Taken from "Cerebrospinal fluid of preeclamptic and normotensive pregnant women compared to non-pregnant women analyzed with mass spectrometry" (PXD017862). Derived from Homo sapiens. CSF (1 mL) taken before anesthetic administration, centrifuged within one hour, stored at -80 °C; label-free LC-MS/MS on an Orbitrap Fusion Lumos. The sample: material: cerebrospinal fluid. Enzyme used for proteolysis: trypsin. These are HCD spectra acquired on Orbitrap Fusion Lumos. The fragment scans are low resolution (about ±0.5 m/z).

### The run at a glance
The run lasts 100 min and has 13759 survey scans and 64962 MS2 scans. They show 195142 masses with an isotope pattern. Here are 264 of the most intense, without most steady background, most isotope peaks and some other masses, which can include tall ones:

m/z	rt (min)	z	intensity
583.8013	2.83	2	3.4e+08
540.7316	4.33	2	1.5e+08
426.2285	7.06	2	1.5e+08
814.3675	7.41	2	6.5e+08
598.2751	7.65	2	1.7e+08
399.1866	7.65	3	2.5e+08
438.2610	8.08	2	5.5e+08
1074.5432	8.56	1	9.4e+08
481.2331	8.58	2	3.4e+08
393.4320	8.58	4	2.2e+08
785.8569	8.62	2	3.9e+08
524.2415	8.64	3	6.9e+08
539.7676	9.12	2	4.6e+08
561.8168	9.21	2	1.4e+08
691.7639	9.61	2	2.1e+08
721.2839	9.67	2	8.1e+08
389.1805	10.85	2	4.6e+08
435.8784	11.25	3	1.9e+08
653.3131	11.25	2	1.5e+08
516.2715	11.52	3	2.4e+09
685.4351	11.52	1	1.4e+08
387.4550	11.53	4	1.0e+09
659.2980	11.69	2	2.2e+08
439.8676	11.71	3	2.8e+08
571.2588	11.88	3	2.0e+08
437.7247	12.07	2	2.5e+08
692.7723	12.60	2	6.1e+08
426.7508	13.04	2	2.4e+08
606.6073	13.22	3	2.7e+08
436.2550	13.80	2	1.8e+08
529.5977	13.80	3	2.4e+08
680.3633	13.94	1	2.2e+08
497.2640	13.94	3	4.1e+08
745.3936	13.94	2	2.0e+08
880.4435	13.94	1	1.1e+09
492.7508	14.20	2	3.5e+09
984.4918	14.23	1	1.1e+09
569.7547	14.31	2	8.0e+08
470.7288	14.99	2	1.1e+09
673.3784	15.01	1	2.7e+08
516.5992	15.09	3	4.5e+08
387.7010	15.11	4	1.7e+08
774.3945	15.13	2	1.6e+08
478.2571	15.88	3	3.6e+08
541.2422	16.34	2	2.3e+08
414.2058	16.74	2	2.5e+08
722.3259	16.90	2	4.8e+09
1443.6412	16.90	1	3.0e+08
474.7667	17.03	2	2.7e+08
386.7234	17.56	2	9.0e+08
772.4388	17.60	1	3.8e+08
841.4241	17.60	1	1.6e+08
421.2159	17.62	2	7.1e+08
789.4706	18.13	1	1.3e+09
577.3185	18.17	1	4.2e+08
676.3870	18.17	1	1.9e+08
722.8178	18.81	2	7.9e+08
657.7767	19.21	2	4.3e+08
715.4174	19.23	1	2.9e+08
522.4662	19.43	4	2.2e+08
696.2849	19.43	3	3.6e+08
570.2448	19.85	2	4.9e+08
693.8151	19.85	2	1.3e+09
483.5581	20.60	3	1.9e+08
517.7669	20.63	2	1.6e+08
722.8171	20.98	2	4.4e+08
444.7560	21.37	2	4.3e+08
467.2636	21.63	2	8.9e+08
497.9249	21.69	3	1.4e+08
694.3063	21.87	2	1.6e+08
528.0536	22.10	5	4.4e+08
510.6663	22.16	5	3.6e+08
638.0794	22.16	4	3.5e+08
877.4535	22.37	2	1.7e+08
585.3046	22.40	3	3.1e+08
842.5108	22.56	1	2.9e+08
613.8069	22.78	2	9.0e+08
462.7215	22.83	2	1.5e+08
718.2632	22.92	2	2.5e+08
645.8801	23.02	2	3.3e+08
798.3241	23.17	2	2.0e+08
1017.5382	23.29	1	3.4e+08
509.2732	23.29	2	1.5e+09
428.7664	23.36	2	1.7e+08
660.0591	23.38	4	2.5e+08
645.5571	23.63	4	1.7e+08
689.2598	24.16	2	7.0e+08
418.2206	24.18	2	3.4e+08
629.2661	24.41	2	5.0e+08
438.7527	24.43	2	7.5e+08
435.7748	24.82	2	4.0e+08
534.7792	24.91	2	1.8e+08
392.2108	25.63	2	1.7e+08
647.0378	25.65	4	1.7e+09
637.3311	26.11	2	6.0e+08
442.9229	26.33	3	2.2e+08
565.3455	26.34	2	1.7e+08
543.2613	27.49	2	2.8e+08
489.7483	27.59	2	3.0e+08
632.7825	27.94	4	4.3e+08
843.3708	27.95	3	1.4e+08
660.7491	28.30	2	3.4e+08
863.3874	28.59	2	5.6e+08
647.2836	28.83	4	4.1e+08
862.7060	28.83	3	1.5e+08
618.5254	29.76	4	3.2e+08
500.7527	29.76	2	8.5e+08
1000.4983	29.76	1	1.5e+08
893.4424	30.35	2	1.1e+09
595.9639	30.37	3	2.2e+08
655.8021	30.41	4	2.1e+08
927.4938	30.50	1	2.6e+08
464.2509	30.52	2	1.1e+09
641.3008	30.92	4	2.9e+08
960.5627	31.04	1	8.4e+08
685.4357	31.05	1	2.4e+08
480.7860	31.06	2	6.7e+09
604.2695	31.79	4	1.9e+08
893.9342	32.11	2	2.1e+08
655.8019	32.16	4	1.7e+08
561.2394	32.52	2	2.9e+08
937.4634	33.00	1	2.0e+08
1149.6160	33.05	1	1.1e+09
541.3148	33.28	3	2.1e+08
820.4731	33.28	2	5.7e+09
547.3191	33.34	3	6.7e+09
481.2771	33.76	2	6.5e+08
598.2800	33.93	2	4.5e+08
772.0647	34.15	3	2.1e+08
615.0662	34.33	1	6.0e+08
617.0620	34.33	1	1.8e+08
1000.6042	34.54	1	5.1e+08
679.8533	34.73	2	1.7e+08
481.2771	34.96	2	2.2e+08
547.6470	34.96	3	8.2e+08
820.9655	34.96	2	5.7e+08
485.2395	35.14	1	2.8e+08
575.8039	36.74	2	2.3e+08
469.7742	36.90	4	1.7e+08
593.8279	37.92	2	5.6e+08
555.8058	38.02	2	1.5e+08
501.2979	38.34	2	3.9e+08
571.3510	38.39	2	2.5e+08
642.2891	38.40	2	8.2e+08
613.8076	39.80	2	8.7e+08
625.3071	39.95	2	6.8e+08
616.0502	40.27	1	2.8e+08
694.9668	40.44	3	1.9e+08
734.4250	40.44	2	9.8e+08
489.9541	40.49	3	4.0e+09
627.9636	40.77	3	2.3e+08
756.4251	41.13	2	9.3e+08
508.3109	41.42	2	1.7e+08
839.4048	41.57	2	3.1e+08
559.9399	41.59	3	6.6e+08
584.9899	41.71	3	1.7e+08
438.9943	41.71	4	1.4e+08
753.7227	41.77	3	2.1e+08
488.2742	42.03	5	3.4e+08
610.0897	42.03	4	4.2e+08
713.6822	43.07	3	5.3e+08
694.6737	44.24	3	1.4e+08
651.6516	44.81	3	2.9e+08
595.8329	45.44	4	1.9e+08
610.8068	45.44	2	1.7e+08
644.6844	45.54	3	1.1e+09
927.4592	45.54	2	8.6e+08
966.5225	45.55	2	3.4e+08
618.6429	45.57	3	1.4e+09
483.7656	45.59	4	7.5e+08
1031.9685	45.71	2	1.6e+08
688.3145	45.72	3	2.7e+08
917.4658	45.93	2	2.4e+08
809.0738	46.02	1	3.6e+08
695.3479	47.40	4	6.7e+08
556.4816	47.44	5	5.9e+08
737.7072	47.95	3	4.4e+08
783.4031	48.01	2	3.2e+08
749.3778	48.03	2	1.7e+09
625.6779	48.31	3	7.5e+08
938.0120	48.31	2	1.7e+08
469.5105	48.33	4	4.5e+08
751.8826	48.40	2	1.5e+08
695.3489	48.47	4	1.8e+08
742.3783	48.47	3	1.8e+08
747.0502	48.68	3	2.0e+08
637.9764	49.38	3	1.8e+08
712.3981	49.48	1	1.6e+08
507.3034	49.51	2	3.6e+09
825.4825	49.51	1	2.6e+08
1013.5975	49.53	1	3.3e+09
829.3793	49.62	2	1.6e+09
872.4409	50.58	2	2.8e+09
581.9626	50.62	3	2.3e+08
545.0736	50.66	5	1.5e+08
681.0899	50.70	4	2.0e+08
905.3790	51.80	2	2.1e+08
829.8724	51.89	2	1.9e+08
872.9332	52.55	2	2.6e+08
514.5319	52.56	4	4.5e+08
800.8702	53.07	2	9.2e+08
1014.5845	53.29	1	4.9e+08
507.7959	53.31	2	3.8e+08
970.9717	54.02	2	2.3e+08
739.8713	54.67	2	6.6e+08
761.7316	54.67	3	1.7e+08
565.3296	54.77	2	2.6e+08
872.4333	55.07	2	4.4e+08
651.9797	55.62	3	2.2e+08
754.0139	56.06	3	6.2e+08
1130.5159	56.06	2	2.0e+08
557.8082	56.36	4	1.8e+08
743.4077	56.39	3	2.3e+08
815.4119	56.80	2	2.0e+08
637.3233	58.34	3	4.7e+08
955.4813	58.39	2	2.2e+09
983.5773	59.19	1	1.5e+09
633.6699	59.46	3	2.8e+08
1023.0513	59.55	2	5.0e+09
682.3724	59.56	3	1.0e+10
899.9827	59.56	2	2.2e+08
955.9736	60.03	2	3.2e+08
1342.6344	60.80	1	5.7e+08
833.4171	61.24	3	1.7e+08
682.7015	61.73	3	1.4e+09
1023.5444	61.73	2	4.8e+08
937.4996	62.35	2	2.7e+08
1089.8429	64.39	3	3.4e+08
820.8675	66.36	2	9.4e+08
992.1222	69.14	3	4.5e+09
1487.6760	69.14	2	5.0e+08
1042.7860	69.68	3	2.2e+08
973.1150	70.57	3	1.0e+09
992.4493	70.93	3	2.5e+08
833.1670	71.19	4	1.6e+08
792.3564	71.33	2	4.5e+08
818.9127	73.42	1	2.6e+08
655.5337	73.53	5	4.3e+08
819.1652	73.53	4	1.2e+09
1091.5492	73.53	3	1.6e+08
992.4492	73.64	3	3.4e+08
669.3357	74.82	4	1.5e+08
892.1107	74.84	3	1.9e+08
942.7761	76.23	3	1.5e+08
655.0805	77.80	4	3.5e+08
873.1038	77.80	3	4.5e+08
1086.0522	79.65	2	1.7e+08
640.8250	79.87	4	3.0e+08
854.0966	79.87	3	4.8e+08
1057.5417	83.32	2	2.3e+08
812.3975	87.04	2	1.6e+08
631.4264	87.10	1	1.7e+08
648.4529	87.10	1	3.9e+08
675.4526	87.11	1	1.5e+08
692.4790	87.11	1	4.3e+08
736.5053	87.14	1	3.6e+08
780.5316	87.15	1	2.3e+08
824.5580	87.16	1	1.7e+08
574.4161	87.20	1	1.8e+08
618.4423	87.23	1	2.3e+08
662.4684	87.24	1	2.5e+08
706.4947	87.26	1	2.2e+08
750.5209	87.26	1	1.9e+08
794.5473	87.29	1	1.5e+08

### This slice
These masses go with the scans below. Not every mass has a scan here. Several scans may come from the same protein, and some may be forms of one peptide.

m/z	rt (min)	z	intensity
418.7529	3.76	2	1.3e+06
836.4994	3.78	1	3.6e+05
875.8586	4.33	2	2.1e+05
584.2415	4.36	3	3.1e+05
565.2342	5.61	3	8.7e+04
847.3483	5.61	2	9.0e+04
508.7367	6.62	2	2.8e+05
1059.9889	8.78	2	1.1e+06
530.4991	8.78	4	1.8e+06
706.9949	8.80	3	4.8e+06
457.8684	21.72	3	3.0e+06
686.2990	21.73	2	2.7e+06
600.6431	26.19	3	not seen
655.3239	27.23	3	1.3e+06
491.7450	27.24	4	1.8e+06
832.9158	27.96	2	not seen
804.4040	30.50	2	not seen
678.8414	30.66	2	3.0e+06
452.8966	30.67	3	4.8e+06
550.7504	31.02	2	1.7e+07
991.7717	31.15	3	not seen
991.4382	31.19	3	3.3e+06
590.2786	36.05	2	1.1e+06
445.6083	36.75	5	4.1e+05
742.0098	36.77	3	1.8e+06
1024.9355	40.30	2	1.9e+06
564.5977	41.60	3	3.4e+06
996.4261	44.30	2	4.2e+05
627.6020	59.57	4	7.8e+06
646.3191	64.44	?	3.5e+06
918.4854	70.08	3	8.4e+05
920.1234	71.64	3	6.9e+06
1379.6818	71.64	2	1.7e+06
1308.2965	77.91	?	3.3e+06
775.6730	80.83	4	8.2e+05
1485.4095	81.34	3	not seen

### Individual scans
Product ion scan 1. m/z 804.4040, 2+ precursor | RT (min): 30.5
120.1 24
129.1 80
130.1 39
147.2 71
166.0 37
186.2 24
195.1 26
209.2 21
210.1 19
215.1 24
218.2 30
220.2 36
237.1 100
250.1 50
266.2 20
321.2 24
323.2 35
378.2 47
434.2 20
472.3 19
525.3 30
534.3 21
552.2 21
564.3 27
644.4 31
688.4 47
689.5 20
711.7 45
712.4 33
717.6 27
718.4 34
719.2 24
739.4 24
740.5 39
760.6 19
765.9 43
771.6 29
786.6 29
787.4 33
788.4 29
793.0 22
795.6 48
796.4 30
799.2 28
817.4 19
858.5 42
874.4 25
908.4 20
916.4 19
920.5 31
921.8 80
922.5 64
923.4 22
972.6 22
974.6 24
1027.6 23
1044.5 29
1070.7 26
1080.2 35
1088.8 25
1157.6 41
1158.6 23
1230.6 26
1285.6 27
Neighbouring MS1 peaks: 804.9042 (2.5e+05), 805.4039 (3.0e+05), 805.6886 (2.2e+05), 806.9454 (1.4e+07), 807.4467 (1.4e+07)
Peptide matches: {"KGHQLQLDYFGACK": 0.99}
From: SPARC-like protein 1 (SPARCL1, Q14515)
Assignments: y1 (147.2); y2 (250.1); y3 (321.2); y4 (378.2); y5 (525.3); y6 (688.4); y8 (916.4); y9 (1044.5); y10 (1157.6); y11 (1285.6); y13++ (740.5); b2 (186.2); b3 (323.2); b5 (564.3); b8 (920.5); b10 (1230.6); b11++ (644.4); y1-H2O (129.1); b4-NH3 (434.2); precursor-H2O++ (795.6); imm. F (120.1); y6 13C (689.5); y10 13C (1158.6)

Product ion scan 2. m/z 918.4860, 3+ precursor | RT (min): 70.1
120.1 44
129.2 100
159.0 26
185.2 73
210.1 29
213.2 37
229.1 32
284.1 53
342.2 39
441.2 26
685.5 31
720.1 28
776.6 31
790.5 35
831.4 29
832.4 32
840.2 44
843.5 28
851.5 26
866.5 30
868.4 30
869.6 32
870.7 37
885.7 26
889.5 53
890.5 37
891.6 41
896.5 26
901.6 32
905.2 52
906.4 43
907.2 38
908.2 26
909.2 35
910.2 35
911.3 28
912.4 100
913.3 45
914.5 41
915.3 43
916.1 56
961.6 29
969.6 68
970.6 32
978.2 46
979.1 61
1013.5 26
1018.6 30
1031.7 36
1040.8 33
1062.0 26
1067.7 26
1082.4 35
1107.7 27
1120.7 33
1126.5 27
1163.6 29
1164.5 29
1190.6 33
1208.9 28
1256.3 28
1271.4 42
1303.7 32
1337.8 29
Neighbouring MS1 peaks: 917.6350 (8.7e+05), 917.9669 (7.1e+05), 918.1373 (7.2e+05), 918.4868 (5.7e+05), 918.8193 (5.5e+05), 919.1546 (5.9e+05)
Peptide matches: {"VLTGNPRLDLQ(deam)EINNWVQAQMKGK": 0.50}
From: Pigment epithelium-derived factor (SERPINF1, P36955), if the peptide is right
Assignments: y7 (790.5); y8 (889.5); y11 (1303.7); y22++ (1271.4); b2 (213.2); b8 (851.5); b11 (1208.9); b12 (1337.8); b15++ (840.2); b19++ (1082.4); y1-H2O (129.2); a2 (185.2); y23+++ or y15-H2O++ (885.7); imm. W (159.0); y8 13C (890.5)

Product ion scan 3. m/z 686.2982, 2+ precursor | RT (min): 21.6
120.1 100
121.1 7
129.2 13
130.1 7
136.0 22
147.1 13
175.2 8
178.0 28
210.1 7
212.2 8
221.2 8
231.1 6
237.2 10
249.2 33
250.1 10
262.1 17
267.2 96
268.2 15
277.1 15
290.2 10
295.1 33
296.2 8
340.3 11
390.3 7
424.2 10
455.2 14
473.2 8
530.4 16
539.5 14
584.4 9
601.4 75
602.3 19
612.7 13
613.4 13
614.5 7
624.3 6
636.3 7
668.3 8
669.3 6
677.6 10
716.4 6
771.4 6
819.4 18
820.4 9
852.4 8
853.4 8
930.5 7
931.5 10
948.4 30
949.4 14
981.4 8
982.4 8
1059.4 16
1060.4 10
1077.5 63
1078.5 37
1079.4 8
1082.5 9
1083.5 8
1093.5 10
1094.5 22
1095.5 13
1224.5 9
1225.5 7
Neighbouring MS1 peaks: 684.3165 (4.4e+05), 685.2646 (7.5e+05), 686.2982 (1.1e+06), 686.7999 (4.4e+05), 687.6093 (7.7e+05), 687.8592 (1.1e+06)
Peptide matches: {"FFEECDPNKDK": 0.99}
From: SPARC-like protein 1 (SPARCL1, Q14515)
Assignments: y1 (147.1); y2 (262.1); y3 (390.3); y5 (601.4); y6 (716.4); y7 (819.4); y8 (948.4); y9 (1077.5); y9++ (539.5); y10 (1224.5); y10++ (612.7); b2 (295.1); b3 (424.2); b6 (771.4); b8 (982.4); b10 (1225.5); y5-NH3 (584.4); y8-H2O (930.5); y8-NH3 (931.5); y9-H2O (1059.4); y9-H2O++ (530.4); b2-H2O (277.1); b9-NH3 (1093.5); a2 (267.2); a9 (1082.5); precursor-H2O++ (677.6); y5 13C (602.3); y7 13C (820.4); y8 13C (949.4); y9 13C (1078.5)

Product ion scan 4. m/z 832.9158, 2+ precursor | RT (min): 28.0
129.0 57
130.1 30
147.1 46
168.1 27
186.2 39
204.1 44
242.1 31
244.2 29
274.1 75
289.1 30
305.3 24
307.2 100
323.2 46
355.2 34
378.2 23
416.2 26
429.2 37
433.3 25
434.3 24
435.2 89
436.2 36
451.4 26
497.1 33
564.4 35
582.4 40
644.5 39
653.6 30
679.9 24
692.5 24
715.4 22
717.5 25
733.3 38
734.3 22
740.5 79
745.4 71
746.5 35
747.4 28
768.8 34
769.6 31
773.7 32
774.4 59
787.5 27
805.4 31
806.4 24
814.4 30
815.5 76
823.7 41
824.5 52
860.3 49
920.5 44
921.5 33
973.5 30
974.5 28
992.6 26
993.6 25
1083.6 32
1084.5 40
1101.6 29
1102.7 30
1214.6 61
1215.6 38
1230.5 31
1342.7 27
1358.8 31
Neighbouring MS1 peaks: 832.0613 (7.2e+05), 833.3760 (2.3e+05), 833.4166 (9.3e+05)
Compared with scan 1, the neutral mass is about 57.02 Da heavier. Recurring here: scan 1's b2, b3, b5, b8, b11++ and y1. Moved by the same mass: scan 1's y2 to 307.2, y3 to 378.2, y4 to 435.2, y5 to 582.4, y6 to 745.4.
Peptide matches: {"KGHQLQLDYFGAC(cam)K": 0.99}
From: SPARC-like protein 1 (SPARCL1, Q14515)
Assignments: y1 (147.1); y2 (307.2); y3 (378.2); y4 (435.2); y5 (582.4); y6 (745.4); y7 (860.3); y8 (973.5); y9 (1101.6); y10 (1214.6); y11 (1342.7); y12++ (740.5); b2 (186.2); b3 (323.2); b4 (451.4); b5 (564.4); b6 (692.5); b7 (805.4); b8 (920.5); b9 (1083.6); b11++ (644.5); b12 (1358.8); b12++ (679.9); y1-H2O (129.0); y2-H2O (289.1); b2-H2O (168.1); b3-H2O (305.3); b4-H2O (433.3); b7-H2O (787.5); precursor-H2O++ (823.7); y4 13C (436.2); y6 13C (746.5); b8 13C (921.5); y10 13C (1215.6)

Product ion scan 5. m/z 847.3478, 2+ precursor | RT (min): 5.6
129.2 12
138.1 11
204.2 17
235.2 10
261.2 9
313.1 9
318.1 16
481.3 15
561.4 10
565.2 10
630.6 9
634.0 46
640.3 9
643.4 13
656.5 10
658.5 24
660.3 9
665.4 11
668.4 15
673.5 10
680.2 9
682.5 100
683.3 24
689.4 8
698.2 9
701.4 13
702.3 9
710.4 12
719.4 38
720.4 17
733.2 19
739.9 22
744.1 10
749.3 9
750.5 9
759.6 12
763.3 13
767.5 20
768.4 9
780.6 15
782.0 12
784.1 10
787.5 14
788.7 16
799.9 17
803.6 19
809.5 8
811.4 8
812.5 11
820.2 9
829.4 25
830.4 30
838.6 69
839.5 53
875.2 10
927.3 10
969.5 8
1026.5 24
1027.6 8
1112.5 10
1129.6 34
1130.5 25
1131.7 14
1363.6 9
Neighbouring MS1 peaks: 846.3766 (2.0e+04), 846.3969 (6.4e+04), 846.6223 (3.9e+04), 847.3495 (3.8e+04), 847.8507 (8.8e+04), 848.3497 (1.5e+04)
Peptide matches: {"ESNPHCGSDGQTYGNK": 0.99}
From: Serine protease inhibitor Kazal-type 6 (SPINK6, Q6UWN8)
Assignments: y2 (261.2); y3 (318.1); y4 (481.3); y6 (710.4); y7 (767.5); y9 (969.5); y10 (1026.5); y11 (1129.6); y12++ (634.0); y13 (1363.6); y13++ (682.5); b5 (565.2); b6 (668.4); b8 (812.5); b9 (927.3); b11 (1112.5); y1-H2O (129.2); b3-H2O (313.1); a6 (640.3); precursor-H2O++ (838.6); y7 13C (768.4); y10 13C (1027.6); y11 13C (1130.5)

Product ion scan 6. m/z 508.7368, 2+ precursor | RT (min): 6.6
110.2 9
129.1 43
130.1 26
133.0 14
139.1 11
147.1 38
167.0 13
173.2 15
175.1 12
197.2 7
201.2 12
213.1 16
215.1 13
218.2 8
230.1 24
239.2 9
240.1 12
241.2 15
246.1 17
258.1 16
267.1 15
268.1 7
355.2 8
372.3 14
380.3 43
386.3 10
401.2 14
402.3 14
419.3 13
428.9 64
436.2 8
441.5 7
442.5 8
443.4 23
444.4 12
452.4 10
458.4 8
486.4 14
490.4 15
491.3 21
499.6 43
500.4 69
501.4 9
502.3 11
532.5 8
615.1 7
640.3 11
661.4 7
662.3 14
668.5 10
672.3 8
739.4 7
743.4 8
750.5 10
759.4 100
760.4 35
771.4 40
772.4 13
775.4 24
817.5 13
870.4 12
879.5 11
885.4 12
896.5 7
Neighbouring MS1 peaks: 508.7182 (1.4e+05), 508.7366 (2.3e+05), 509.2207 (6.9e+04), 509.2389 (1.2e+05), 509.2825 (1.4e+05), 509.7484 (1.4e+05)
Peptide matches: {"MNCHEGVVK": 0.99}
From: Ribonuclease 4 (RNASE4, P34096)
Assignments: y1 (147.1); y6 (668.5); y7 (771.4); y8 (885.4); y8++ (443.4); b5 (615.1); b6 (672.3); b8 (870.4); y1-H2O (129.1); a2 (218.2); a7 (743.4); b2 or y2 (246.1); y7++ or b7++ (386.3); precursor-H2O++ (499.6); imm. H (110.2); y7 13C (772.4)

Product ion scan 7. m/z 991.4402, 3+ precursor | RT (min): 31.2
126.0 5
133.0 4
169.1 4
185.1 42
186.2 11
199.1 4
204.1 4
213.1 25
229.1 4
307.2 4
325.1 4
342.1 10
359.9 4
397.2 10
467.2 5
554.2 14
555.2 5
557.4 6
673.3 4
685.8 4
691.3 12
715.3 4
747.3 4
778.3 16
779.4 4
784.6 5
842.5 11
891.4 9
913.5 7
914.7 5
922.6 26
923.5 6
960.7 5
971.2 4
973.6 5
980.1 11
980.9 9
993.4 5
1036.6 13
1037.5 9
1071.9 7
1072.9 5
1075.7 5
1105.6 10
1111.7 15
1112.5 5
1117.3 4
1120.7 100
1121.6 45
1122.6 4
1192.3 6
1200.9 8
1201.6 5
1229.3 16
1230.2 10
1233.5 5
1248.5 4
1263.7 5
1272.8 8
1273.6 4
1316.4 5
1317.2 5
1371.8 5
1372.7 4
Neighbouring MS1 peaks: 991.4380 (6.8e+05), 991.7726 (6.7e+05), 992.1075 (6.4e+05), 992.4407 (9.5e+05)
Peptide matches: {"LVESSGC(cam)PALDC(cam)PESHQITLSHSC(cam)C(cam)K": 0.99}
From: Protein kinase C-binding protein NELL2 (NELL2, Q99435)
Assignments: y2 (307.2); y3 (467.2); y4 (554.2); y5 (691.3); y6 (778.3); y7 (891.4); y9 (1105.6); y10 (1233.5); y14++ (842.5); y15++ (922.6); y16++ (980.1); y17++ (1036.6); y18++ (1071.9); y19++ (1120.7); y21++ (1229.3); y22++ (1272.8); b2 (213.1); b3 (342.1); y5-H2O (673.3); y19-H2O++ (1111.7); b7-H2O (715.3); a2 (185.1); y6 13C (779.4)

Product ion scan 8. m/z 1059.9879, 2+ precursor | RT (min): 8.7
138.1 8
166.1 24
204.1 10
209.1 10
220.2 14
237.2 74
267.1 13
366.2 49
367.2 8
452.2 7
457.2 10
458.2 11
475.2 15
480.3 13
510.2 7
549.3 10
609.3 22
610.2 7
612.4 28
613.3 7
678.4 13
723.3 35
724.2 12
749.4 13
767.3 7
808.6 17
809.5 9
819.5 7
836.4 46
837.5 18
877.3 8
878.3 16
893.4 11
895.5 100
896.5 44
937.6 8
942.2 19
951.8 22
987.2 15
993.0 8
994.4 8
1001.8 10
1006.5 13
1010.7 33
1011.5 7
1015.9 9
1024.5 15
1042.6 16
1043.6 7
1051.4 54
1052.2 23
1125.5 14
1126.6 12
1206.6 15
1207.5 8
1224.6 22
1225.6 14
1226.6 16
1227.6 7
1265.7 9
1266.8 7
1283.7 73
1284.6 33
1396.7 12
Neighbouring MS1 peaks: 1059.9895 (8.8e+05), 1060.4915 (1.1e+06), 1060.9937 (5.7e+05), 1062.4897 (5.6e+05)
Peptide matches: {"VHENENIGTTEPGEHQEAK": 0.99}
From: SPARC-like protein 1 (SPARCL1, Q14515)
Assignments: y4 (475.2); y5 (612.4); y8 (895.5); y9 (1024.5); y10 (1125.5); y11 (1226.6); y12 (1283.7); y13 (1396.7); y17++ (942.2); y18++ (1010.7); b2 (237.2); b3 (366.2); b4 (480.3); b5 (609.3); b6 (723.3); b7 (836.4); b8 (893.4); b9 (994.4); b11 (1224.6); y4-H2O (457.2); y4-NH3 (458.2); y9-H2O (1006.5); y12-H2O (1265.7); b2-NH3 (220.2); b7-NH3 (819.5); b11-H2O (1206.6); a2 (209.1); a4 (452.2); precursor-H2O++ (1051.4); b3 13C (367.2); b5 13C (610.2); y5 13C (613.3); b6 13C (724.2); b7 13C (837.5); y8 13C (896.5); y10 13C (1126.6); b11-H2O 13C (1207.5); b11 13C (1225.6); y11 13C (1227.6); y12-H2O 13C (1266.8); y12 13C (1284.6)

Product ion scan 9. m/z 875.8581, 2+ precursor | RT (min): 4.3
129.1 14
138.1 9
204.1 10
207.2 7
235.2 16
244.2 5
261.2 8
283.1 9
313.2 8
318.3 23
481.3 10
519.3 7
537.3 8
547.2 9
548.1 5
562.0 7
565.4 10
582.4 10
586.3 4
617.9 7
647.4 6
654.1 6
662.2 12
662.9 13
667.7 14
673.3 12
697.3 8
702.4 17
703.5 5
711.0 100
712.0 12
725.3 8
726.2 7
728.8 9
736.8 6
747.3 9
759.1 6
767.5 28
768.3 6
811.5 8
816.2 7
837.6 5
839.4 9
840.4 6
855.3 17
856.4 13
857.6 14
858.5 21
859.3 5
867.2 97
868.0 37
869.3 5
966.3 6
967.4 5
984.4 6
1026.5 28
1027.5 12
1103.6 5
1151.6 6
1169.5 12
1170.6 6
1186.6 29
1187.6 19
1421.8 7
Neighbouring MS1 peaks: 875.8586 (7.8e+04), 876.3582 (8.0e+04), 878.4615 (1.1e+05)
Compared with scan 5, this peptide measures about 57.02 Da heavier. Recurring here: scan 5's y2, y3, y4, y7 and y10. Shifted by that mass: scan 5's b6 to 725.3, b8 to 869.3, b9 to 984.4, b11 to 1169.5, y11 to 1186.6.
Peptide matches: {"ESNPHC(cam)GSDGQTYGNK": 0.99}
From: Serine protease inhibitor Kazal-type 6 (SPINK6, Q6UWN8)
Assignments: y2 (261.2); y3 (318.3); y4 (481.3); y5 (582.4); y7 (767.5); y10 (1026.5); y11 (1186.6); y13++ (711.0); y15++ (811.5); b6 (725.3); b8 (869.3); b9 (984.4); b11 (1169.5); y1-H2O (129.1); y2-NH3 (244.2); b3-H2O (313.2); b5-H2O (547.2); b9-H2O (966.3); b11-H2O (1151.6); a5 (537.3); a6 (697.3); b5 or y5-NH3 (565.4); precursor-H2O++ (867.2); y7 13C (768.3); y10 13C (1027.5); b11 13C (1170.6); y11 13C (1187.6)

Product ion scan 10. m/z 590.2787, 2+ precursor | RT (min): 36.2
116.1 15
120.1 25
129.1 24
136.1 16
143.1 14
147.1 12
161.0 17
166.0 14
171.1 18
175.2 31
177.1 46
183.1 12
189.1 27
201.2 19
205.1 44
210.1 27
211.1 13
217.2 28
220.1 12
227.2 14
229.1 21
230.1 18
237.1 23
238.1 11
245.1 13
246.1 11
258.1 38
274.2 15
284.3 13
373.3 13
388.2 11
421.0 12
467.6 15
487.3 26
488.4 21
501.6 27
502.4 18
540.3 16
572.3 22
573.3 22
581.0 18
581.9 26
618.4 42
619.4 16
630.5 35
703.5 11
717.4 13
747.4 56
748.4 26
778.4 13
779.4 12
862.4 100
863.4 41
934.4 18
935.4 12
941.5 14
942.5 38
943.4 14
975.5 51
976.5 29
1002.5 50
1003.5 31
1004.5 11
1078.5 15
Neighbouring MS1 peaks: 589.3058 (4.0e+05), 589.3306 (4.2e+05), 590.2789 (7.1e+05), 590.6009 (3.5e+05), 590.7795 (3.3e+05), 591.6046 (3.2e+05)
Peptide matches: {"TCLDEMNVVR": 0.99}
From: Protein kinase C-binding protein NELL2 (NELL2, Q99435)
Assignments: y1 (175.2); y2 (274.2); y3 (373.3); y4 (487.3); y5 (618.4); y6 (747.4); y7 (862.4); y8 (975.5); y9 (1078.5); b2 (205.1); a2 (177.1); y5 13C (619.4); y6 13C (748.4); y7 13C (863.4); y8 13C (976.5)

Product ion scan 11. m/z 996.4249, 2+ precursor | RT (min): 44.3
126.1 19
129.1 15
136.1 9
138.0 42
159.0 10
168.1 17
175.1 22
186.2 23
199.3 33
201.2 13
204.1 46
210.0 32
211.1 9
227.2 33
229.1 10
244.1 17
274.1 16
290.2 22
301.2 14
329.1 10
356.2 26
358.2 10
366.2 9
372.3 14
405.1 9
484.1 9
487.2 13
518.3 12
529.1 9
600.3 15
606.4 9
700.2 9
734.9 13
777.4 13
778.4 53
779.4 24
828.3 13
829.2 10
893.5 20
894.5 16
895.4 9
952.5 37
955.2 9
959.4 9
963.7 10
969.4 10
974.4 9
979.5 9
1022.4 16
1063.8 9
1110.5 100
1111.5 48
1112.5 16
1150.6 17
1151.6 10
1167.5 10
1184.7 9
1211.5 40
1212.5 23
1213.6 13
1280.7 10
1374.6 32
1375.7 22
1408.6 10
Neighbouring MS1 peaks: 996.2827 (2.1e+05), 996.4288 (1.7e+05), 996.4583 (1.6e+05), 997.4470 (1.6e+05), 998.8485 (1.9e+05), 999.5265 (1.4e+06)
Peptide matches: {"GGDVASMYTPNAQYCQMR": 0.99}
From: Plasma kallikrein (KLKB1, P03952)
Assignments: y1 (175.1); y5 (700.2); y6 (828.3); y9 (1110.5); y10 (1211.5); y10++ (606.4); y11 (1374.6); b4 (329.1); b6 (487.2); b10 (979.5); b7-H2O (600.3); a4 (301.2); a5 (372.3); imm. Y (136.1); y9 13C (1111.5); y10 13C (1212.5); y11 13C (1375.7)

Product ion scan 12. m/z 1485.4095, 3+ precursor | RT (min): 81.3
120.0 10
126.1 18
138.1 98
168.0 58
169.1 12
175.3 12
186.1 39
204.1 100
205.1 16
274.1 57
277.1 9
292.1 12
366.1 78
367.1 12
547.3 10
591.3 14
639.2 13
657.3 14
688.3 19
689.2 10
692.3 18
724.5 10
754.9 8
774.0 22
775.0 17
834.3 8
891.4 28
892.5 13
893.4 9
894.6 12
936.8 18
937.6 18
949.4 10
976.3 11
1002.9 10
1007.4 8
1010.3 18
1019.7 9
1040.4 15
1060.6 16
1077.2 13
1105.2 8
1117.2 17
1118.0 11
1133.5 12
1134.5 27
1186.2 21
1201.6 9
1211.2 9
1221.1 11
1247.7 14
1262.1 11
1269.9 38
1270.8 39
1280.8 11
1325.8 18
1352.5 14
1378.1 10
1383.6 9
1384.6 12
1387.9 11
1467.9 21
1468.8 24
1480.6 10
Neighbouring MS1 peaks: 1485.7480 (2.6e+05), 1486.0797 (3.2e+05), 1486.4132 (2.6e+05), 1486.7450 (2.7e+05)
Peptide matches: {"AGFEWNEDGAGTTPSPGLQPAHLTFPLDYHLNQPFIFVLR selected as M+1": 0.75, "AGFEWNEDGAGTTPSPGLQ(deam)PAHLTFPLDYHLNQPFIFVLR": 0.10}
From: Pigment epithelium-derived factor (SERPINF1, P36955)
Assignments (top candidate): y1 (175.3); y7 (891.4); y8 (1019.7); y9 (1133.5); y12++ (774.0); y16++ (1010.3); y20++ (1221.1); y21++ (1269.9); b5 (591.3); b7 (834.3); b8 (949.4); b11 (1134.5); b6-NH3 (688.3); y17++ or b10-NH3 (1060.6); imm. F (120.0); b6-NH3 13C (689.2); y7 13C (892.5)

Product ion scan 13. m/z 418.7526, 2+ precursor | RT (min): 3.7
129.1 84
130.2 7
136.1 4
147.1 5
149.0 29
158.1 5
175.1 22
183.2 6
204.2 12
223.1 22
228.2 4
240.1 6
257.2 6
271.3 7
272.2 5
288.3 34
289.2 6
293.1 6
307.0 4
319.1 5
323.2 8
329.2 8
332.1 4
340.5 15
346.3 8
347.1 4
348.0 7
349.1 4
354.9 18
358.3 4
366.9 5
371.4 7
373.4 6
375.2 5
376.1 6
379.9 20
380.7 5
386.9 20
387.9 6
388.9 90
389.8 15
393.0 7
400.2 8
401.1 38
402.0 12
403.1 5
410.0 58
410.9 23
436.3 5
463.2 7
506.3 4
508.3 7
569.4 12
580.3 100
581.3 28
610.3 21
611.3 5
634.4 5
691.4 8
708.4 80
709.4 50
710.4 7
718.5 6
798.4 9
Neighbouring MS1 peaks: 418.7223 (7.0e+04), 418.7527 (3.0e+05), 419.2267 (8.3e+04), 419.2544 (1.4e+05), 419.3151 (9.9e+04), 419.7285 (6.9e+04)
Peptide matches: {"KPPLEPR": 0.95}
From: Tenascin-X (TNXB, P22105)
Assignments: y1 (175.1); y3 (401.1); y6 (708.4); y6++ (354.9); b3 (323.2); b4 (436.3); y1-NH3 (158.1); y6-NH3 (691.4); precursor-H2O++ (410.0); y3 13C (402.0)

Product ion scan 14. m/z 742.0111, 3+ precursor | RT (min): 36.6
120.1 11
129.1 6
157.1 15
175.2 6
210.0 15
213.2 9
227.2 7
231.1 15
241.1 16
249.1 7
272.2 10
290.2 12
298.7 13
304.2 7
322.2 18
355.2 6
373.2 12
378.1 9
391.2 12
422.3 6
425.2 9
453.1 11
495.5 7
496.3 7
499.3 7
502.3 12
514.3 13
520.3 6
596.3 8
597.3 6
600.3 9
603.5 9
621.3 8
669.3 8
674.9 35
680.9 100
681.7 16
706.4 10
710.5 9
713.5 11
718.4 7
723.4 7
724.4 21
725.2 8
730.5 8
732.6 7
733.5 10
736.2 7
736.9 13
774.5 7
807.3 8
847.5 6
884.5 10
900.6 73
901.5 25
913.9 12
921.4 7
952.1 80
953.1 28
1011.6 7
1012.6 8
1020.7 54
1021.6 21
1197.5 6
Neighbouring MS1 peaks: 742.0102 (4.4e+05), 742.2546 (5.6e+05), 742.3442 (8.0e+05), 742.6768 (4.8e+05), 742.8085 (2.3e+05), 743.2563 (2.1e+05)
Peptide matches: {"AIHCPRPHDFENGEYWPR": 0.99}
From: Complement factor B (CFB, P00751)
Assignments: y1 (175.2); y2 (272.2); y4 (621.3); y6 (807.3); y7 (921.4); y9 (1197.5); y14++ (900.6); y15++ (952.1); y16++ (1020.7); y16+++ (680.9); y17+++ (718.4); b3 (322.2); b4 (425.2); b4++ (213.2); b9++ (514.3); y16-H2O++ (1011.6); y16-H2O+++ (674.9); b3-H2O (304.2); a2 or y1-H2O (157.1); precursor-H2O+++ (736.2); imm. F (120.1)

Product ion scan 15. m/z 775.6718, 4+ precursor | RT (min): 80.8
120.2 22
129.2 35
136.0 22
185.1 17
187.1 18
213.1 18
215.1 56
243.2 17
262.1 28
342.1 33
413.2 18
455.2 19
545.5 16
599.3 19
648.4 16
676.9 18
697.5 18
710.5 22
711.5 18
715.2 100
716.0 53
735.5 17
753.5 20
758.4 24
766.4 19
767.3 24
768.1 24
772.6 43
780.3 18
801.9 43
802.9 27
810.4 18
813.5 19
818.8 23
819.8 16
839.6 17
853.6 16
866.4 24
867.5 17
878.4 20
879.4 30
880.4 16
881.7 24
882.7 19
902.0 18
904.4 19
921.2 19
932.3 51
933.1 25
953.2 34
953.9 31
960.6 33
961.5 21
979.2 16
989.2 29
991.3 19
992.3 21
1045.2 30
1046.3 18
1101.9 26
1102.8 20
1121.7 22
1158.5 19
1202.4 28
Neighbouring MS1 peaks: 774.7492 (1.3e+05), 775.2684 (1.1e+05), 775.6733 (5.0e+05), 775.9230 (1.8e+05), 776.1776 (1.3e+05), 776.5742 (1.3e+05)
Peptide matches: {"EIPDEISILLLGVAHFKGQWVTKFDSR selected as M+1": 0.50, "EIPDEISILLLGVAHFKGQ(deam)WVTKFDSR": 0.35}
From: Pigment epithelium-derived factor (SERPINF1, P36955), if the peptide is right
Assignments (top candidate): y2 (262.1); y6 (753.5); y13++ (818.8); y16++ (932.3); y18++ (1045.2); y19++ (1101.9); y20++ (1158.5); y20+++ (772.6); y21+++ (801.9); y25+++ (953.2); b2 (243.2); b4 (455.2); b7-H2O (766.4); b8-H2O (879.4); a2 (215.1); imm. F (120.2); b8-H2O 13C (880.4)

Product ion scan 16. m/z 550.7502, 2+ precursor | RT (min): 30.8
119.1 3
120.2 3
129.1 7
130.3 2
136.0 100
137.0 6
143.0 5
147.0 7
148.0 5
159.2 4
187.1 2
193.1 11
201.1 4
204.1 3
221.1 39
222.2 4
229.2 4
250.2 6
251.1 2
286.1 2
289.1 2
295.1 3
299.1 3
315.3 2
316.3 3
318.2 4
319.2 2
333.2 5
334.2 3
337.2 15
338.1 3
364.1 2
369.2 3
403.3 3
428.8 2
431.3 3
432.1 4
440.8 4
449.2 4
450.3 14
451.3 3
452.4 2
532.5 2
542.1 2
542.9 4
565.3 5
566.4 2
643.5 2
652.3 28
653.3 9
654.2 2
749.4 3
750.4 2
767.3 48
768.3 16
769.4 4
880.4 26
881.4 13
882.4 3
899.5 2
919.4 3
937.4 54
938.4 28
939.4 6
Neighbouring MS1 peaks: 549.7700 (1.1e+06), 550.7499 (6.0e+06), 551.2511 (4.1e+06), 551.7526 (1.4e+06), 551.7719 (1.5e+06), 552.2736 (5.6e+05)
Peptide matches: {"YGLDSDLSCK": 0.99}
From: Pigment epithelium-derived factor (SERPINF1, P36955)
Assignments: y2 (250.2); y3 (337.2); y4 (450.3); y5 (565.3); y6 (652.3); y7 (767.3); y8 (880.4); y9 (937.4); b2 (221.1); b4 (449.2); y1-H2O (129.1); y7-H2O (749.4); y9-H2O (919.4); b4-H2O (431.3); a2 (193.1); y4 13C (451.3); y5 13C (566.4); y6 13C (653.3); y7 13C (768.3); y8 13C (881.4); y9 13C (938.4)

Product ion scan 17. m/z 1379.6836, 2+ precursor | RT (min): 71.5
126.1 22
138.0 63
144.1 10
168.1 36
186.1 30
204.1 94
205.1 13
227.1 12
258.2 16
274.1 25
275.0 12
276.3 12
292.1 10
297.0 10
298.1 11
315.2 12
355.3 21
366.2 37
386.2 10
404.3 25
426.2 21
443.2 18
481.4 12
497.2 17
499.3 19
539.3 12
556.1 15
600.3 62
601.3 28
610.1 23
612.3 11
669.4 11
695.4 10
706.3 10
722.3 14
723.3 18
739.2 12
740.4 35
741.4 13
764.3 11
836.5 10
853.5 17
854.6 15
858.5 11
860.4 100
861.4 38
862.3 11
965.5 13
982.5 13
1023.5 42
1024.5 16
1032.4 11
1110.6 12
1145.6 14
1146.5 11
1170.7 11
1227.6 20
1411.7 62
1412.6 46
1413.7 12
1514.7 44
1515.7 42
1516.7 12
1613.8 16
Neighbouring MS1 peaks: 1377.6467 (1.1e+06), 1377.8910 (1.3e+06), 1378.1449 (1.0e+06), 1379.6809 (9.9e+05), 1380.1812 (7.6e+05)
Peptide matches: {"LLQEGQALEYVCPSGFYPYPVQTR": 0.99}
From: Complement factor B (CFB, P00751)
Assignments: y2 (276.3); y3 (404.3); y5 (600.3); y7 (860.4); y8 (1023.5); y9 (1170.7); y12 (1411.7); y12++ (706.3); y13 (1514.7); y14 (1613.8); b2 (227.1); b3 (355.3); b6 (669.4); b7 (740.4); b8 (853.5); b9 (982.5); b10 (1145.6); y2-H2O (258.2); y3-H2O (386.2); b7-NH3 (723.3); b8-NH3 (836.5); b9-NH3 (965.5); y10 or b11-NH3 (1227.6); y5 13C (601.3); b7 13C (741.4); y7 13C (861.4); y8 13C (1024.5); b10 13C (1146.5); y12 13C (1412.6); y13 13C (1515.7)

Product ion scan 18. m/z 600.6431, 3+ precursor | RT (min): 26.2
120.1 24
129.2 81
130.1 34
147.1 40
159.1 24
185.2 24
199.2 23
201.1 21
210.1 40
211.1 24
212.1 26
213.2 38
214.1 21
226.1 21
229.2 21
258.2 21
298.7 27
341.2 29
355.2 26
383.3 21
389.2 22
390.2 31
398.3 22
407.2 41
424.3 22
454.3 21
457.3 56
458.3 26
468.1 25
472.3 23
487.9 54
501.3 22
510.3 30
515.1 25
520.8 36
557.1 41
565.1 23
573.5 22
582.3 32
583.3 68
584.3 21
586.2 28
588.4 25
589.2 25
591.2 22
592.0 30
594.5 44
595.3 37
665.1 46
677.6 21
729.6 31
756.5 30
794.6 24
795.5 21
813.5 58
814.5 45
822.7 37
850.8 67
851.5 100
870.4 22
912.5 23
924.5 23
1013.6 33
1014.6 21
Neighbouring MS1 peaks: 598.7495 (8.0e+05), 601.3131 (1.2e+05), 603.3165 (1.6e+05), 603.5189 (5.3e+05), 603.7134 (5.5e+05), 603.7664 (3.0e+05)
Peptide matches: {"VGGEESEVTVGGLEPGRK": 0.99}
From: Tenascin-X (TNXB, P22105)
Assignments: y1 (147.1); y4 (457.3); y4++ (229.2); y5 (586.2); y7 (756.5); y8 (813.5); y8++ (407.2); y9 (912.5); y10 (1013.6); y11++ (557.1); y13++ (665.1); y14++ (729.6); y16++ (822.7); y17++ (850.8); b5 (472.3); b5-H2O (454.3); b9-H2O (870.4); a2 or y1-H2O (129.2); precursor-H2O+++ (594.5); y10 13C (1014.6)

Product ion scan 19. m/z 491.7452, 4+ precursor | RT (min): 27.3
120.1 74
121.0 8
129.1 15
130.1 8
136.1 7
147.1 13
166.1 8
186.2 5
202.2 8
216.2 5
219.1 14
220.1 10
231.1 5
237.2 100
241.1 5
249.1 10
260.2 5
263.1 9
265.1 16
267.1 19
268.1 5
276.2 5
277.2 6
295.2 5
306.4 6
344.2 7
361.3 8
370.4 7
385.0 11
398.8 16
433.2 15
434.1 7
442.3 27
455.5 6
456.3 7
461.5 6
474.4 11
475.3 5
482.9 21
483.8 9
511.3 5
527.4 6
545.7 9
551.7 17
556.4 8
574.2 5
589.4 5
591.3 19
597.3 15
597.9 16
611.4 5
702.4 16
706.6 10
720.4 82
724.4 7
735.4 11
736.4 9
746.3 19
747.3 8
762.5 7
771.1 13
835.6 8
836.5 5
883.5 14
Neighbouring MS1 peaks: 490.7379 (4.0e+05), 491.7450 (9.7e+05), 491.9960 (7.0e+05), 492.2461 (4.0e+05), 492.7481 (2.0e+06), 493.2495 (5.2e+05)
Relative to scan 3, this peptide measures about 592.37 Da heavier. The peaks in common include scan 3's b2 and y1. Moved by the same mass, divided by the ion's charge: that scan's y9++ to 835.6 (y14++ here).
Peptide matches: {"FFEECDPNKDKHITLK": 0.99}
From: SPARC-like protein 1 (SPARCL1, Q14515)
Assignments: y1 (147.1); y2 (260.2); y3 (361.3); y4 (474.4); y5 (611.4); y5++ (306.4); y6++ (370.4); y10++ (597.3); y10+++ (398.8); y12++ (706.6); y14++ (835.6); b2 (295.2); b12++ (746.3); y1-H2O (129.1); y3-NH3 (344.2); y4-H2O (456.3); a2 (267.1); b8-H2O++ or y8-H2O++ (482.9); y13++ or b6 (771.1); imm. F (120.1)

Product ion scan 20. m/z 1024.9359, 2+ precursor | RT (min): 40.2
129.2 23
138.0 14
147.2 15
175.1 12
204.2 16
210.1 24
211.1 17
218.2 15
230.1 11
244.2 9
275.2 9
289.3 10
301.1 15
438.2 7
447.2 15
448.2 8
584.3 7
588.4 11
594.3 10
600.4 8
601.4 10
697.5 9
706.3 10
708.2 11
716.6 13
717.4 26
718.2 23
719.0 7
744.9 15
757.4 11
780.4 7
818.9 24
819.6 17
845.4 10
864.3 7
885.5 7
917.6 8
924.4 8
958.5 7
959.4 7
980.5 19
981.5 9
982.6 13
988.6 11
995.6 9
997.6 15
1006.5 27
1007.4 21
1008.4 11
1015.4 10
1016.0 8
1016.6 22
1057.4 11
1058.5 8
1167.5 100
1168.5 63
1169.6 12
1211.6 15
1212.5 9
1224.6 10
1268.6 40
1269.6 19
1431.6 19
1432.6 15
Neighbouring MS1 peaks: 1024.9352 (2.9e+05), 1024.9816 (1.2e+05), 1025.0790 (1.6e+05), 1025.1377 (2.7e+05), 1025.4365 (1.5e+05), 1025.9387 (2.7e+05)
Against scan 11, this peptide measures about 57.02 Da heavier. Shared peaks include scan 11's y1. Shifted by that mass: scan 11's y5 to 757.4, y6 to 885.5, y9 to 1167.5, y10 to 1268.6, y11 to 1431.6.
Peptide matches: {"GGDVASMYTPNAQYC(cam)QMR": 0.90}
From: Plasma kallikrein (KLKB1, P03952)
Assignments: y1 (175.1); y4 (594.3); y5 (757.4); y6 (885.5); y9 (1167.5); y9++ (584.3); y10 (1268.6); y11 (1431.6); y11++ (716.6); b3 (230.1); b7-H2O (600.4); b9-H2O (864.3); a4 (301.1); precursor-H2O++ (1016.0); y9 13C (1168.5); y10 13C (1269.6); y11 13C (1432.6)

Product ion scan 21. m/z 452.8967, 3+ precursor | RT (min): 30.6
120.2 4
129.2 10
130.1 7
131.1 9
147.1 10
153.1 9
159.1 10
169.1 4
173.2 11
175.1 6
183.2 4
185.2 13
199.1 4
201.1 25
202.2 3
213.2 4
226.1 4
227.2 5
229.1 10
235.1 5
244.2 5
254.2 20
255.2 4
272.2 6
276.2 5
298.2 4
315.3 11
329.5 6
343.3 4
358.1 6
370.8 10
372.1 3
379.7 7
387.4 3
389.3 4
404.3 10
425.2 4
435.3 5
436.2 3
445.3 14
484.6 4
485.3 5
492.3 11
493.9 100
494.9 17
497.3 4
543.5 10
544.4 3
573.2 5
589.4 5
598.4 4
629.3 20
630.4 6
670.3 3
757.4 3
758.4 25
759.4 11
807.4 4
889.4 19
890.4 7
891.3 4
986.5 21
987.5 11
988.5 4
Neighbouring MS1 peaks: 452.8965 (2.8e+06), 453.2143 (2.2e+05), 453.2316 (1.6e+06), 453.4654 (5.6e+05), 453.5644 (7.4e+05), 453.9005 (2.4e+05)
Peptide matches: {"ASLVPMEHCITR": 0.99}
From: SPARC-like protein 1 (SPARCL1, Q14515)
Assignments: y1 (175.1); y2 (276.2); y3 (389.3); y4 (492.3); y5 (629.3); y5++ (315.3); y6 (758.4); y6++ (379.7); y7 (889.4); y7++ (445.3); y8 (986.5); y8++ (493.9); y9++ (543.5); b2 (159.1); b3 (272.2); y6-H2O++ (370.8); b3-H2O (254.2); a2 (131.1); a3 (244.2); a4 (343.3); y5 13C (630.4); y6 13C (759.4); y7 13C (890.4); y8 13C (987.5)

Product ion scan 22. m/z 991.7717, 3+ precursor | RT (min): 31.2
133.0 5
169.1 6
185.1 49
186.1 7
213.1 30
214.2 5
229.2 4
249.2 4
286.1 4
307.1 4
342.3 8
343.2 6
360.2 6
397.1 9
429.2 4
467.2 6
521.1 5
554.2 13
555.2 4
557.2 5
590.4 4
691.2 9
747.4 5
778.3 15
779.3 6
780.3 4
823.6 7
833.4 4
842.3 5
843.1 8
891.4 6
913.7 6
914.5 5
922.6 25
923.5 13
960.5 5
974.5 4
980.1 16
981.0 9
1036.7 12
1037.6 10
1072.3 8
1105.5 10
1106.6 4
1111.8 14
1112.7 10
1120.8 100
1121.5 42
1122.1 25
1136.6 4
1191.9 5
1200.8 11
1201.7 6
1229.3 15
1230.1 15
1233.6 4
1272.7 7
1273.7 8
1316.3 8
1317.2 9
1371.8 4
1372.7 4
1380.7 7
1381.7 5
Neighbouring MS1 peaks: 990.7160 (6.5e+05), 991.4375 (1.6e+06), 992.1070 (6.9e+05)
Peptide matches: {"LVESSGC(cam)PALDC(cam)PESHQITLSHSC(cam)C(cam)K selected as M+1": 0.90}
From: Protein kinase C-binding protein NELL2 (NELL2, Q99435)
Assignments: y2 (307.1); y3 (467.2); y4 (554.2); y5 (691.2); y6 (778.3); y7 (891.4); y9 (1105.5); y10 (1233.6); y14++ (842.3); y15++ (922.6); y16++ (980.1); y17++ (1036.7); y18++ (1072.3); y19++ (1120.8); y20++ (1200.8); y21++ (1229.3); y22++ (1272.7); y23++ (1316.3); y24++ (1380.7); b2 (213.1); b3 (342.3); b4 (429.2); y14-H2O++ (833.4); a2 (185.1); y6 13C (779.3); y9 13C (1106.6)

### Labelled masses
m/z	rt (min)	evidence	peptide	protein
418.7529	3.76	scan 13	KPPLEPR	TNXB
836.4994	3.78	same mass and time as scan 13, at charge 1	KPPLEPR	TNXB
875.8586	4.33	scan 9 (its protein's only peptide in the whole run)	ESNPHC(cam)GSDGQTYGNK	SPINK6 (rests on one peptide)
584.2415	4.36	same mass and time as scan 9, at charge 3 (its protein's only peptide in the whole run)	ESNPHC(cam)GSDGQTYGNK	SPINK6 (rests on one peptide)
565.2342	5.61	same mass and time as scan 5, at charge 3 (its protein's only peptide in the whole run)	ESNPHCGSDGQTYGNK	SPINK6 (rests on one peptide)
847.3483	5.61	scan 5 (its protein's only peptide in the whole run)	ESNPHCGSDGQTYGNK	SPINK6 (rests on one peptide)
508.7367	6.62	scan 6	MNCHEGVVK	RNASE4
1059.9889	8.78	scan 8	VHENENIGTTEPGEHQEAK	SPARCL1
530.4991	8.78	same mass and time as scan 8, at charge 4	VHENENIGTTEPGEHQEAK	SPARCL1
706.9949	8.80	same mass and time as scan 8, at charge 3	VHENENIGTTEPGEHQEAK	SPARCL1
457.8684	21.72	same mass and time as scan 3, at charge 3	FFEECDPNKDK	SPARCL1
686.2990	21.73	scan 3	FFEECDPNKDK	SPARCL1
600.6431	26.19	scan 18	VGGEESEVTVGGLEPGRK	TNXB
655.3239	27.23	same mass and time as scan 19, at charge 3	FFEECDPNKDKHITLK	SPARCL1
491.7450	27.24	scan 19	FFEECDPNKDKHITLK	SPARCL1
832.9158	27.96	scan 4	KGHQLQLDYFGAC(cam)K	SPARCL1
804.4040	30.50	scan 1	KGHQLQLDYFGACK	SPARCL1
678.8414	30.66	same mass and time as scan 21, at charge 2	ASLVPMEHCITR	SPARCL1
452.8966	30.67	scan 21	ASLVPMEHCITR	SPARCL1
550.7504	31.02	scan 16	YGLDSDLSCK	SERPINF1
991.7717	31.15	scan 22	LVESSGC(cam)PALDC(cam)PESHQITLSHSC(cam)C(cam)K selected as M+1	NELL2
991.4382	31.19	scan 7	LVESSGC(cam)PALDC(cam)PESHQITLSHSC(cam)C(cam)K	NELL2
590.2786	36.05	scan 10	TCLDEMNVVR	NELL2
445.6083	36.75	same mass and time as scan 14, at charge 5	AIHCPRPHDFENGEYWPR	CFB
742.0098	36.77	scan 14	AIHCPRPHDFENGEYWPR	CFB
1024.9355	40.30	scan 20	GGDVASMYTPNAQYC(cam)QMR	KLKB1
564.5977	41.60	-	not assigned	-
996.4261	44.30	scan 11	GGDVASMYTPNAQYCQMR	KLKB1
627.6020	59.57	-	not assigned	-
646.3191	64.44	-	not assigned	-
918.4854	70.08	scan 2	VLTGNPRLDLQ(deam)EINNWVQAQMKGK (uncertain)	SERPINF1, if the peptide is right
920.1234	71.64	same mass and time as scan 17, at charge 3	LLQEGQALEYVCPSGFYPYPVQTR	CFB
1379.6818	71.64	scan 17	LLQEGQALEYVCPSGFYPYPVQTR	CFB
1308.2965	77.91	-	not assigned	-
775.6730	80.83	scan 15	EIPDEISILLLGVAHFKGQWVTKFDSR selected as M+1 (only a guess)	SERPINF1, if the peptide is right
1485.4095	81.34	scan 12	AGFEWNEDGAGTTPSPGLQPAHLTFPLDYHLNQPFIFVLR selected as M+1 (modification uncertain)	SERPINF1

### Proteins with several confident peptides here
- Scans 1, 3, 4, 8, 19 and 21: 5 peptides of SPARC-like protein 1 (SPARCL1, Q14515). These scans cover residues 390-408, 497-510 and 618-645 of its 664 residues.
- Scans 7, 10 and 22: 2 peptides of Protein kinase C-binding protein NELL2 (NELL2, Q99435). These scans cover residues 368-393 and 772-781 of its 816 residues.
- Scans 12 and 16: 2 peptides of Pigment epithelium-derived factor (SERPINF1, P36955). These scans cover residues 253-262 and 360-399 of its 418 residues. Scans 2 and 15 may belong here too.
- Scans 13 and 18: 2 peptides of Tenascin-X (TNXB, P22105). These scans cover residues 1573-1579 and 2141-2158 of its 4244 residues.
- Scans 14 and 17: 2 peptides of Complement factor B (CFB, P00751). These scans cover residues 51-74 and 100-117 of its 764 residues.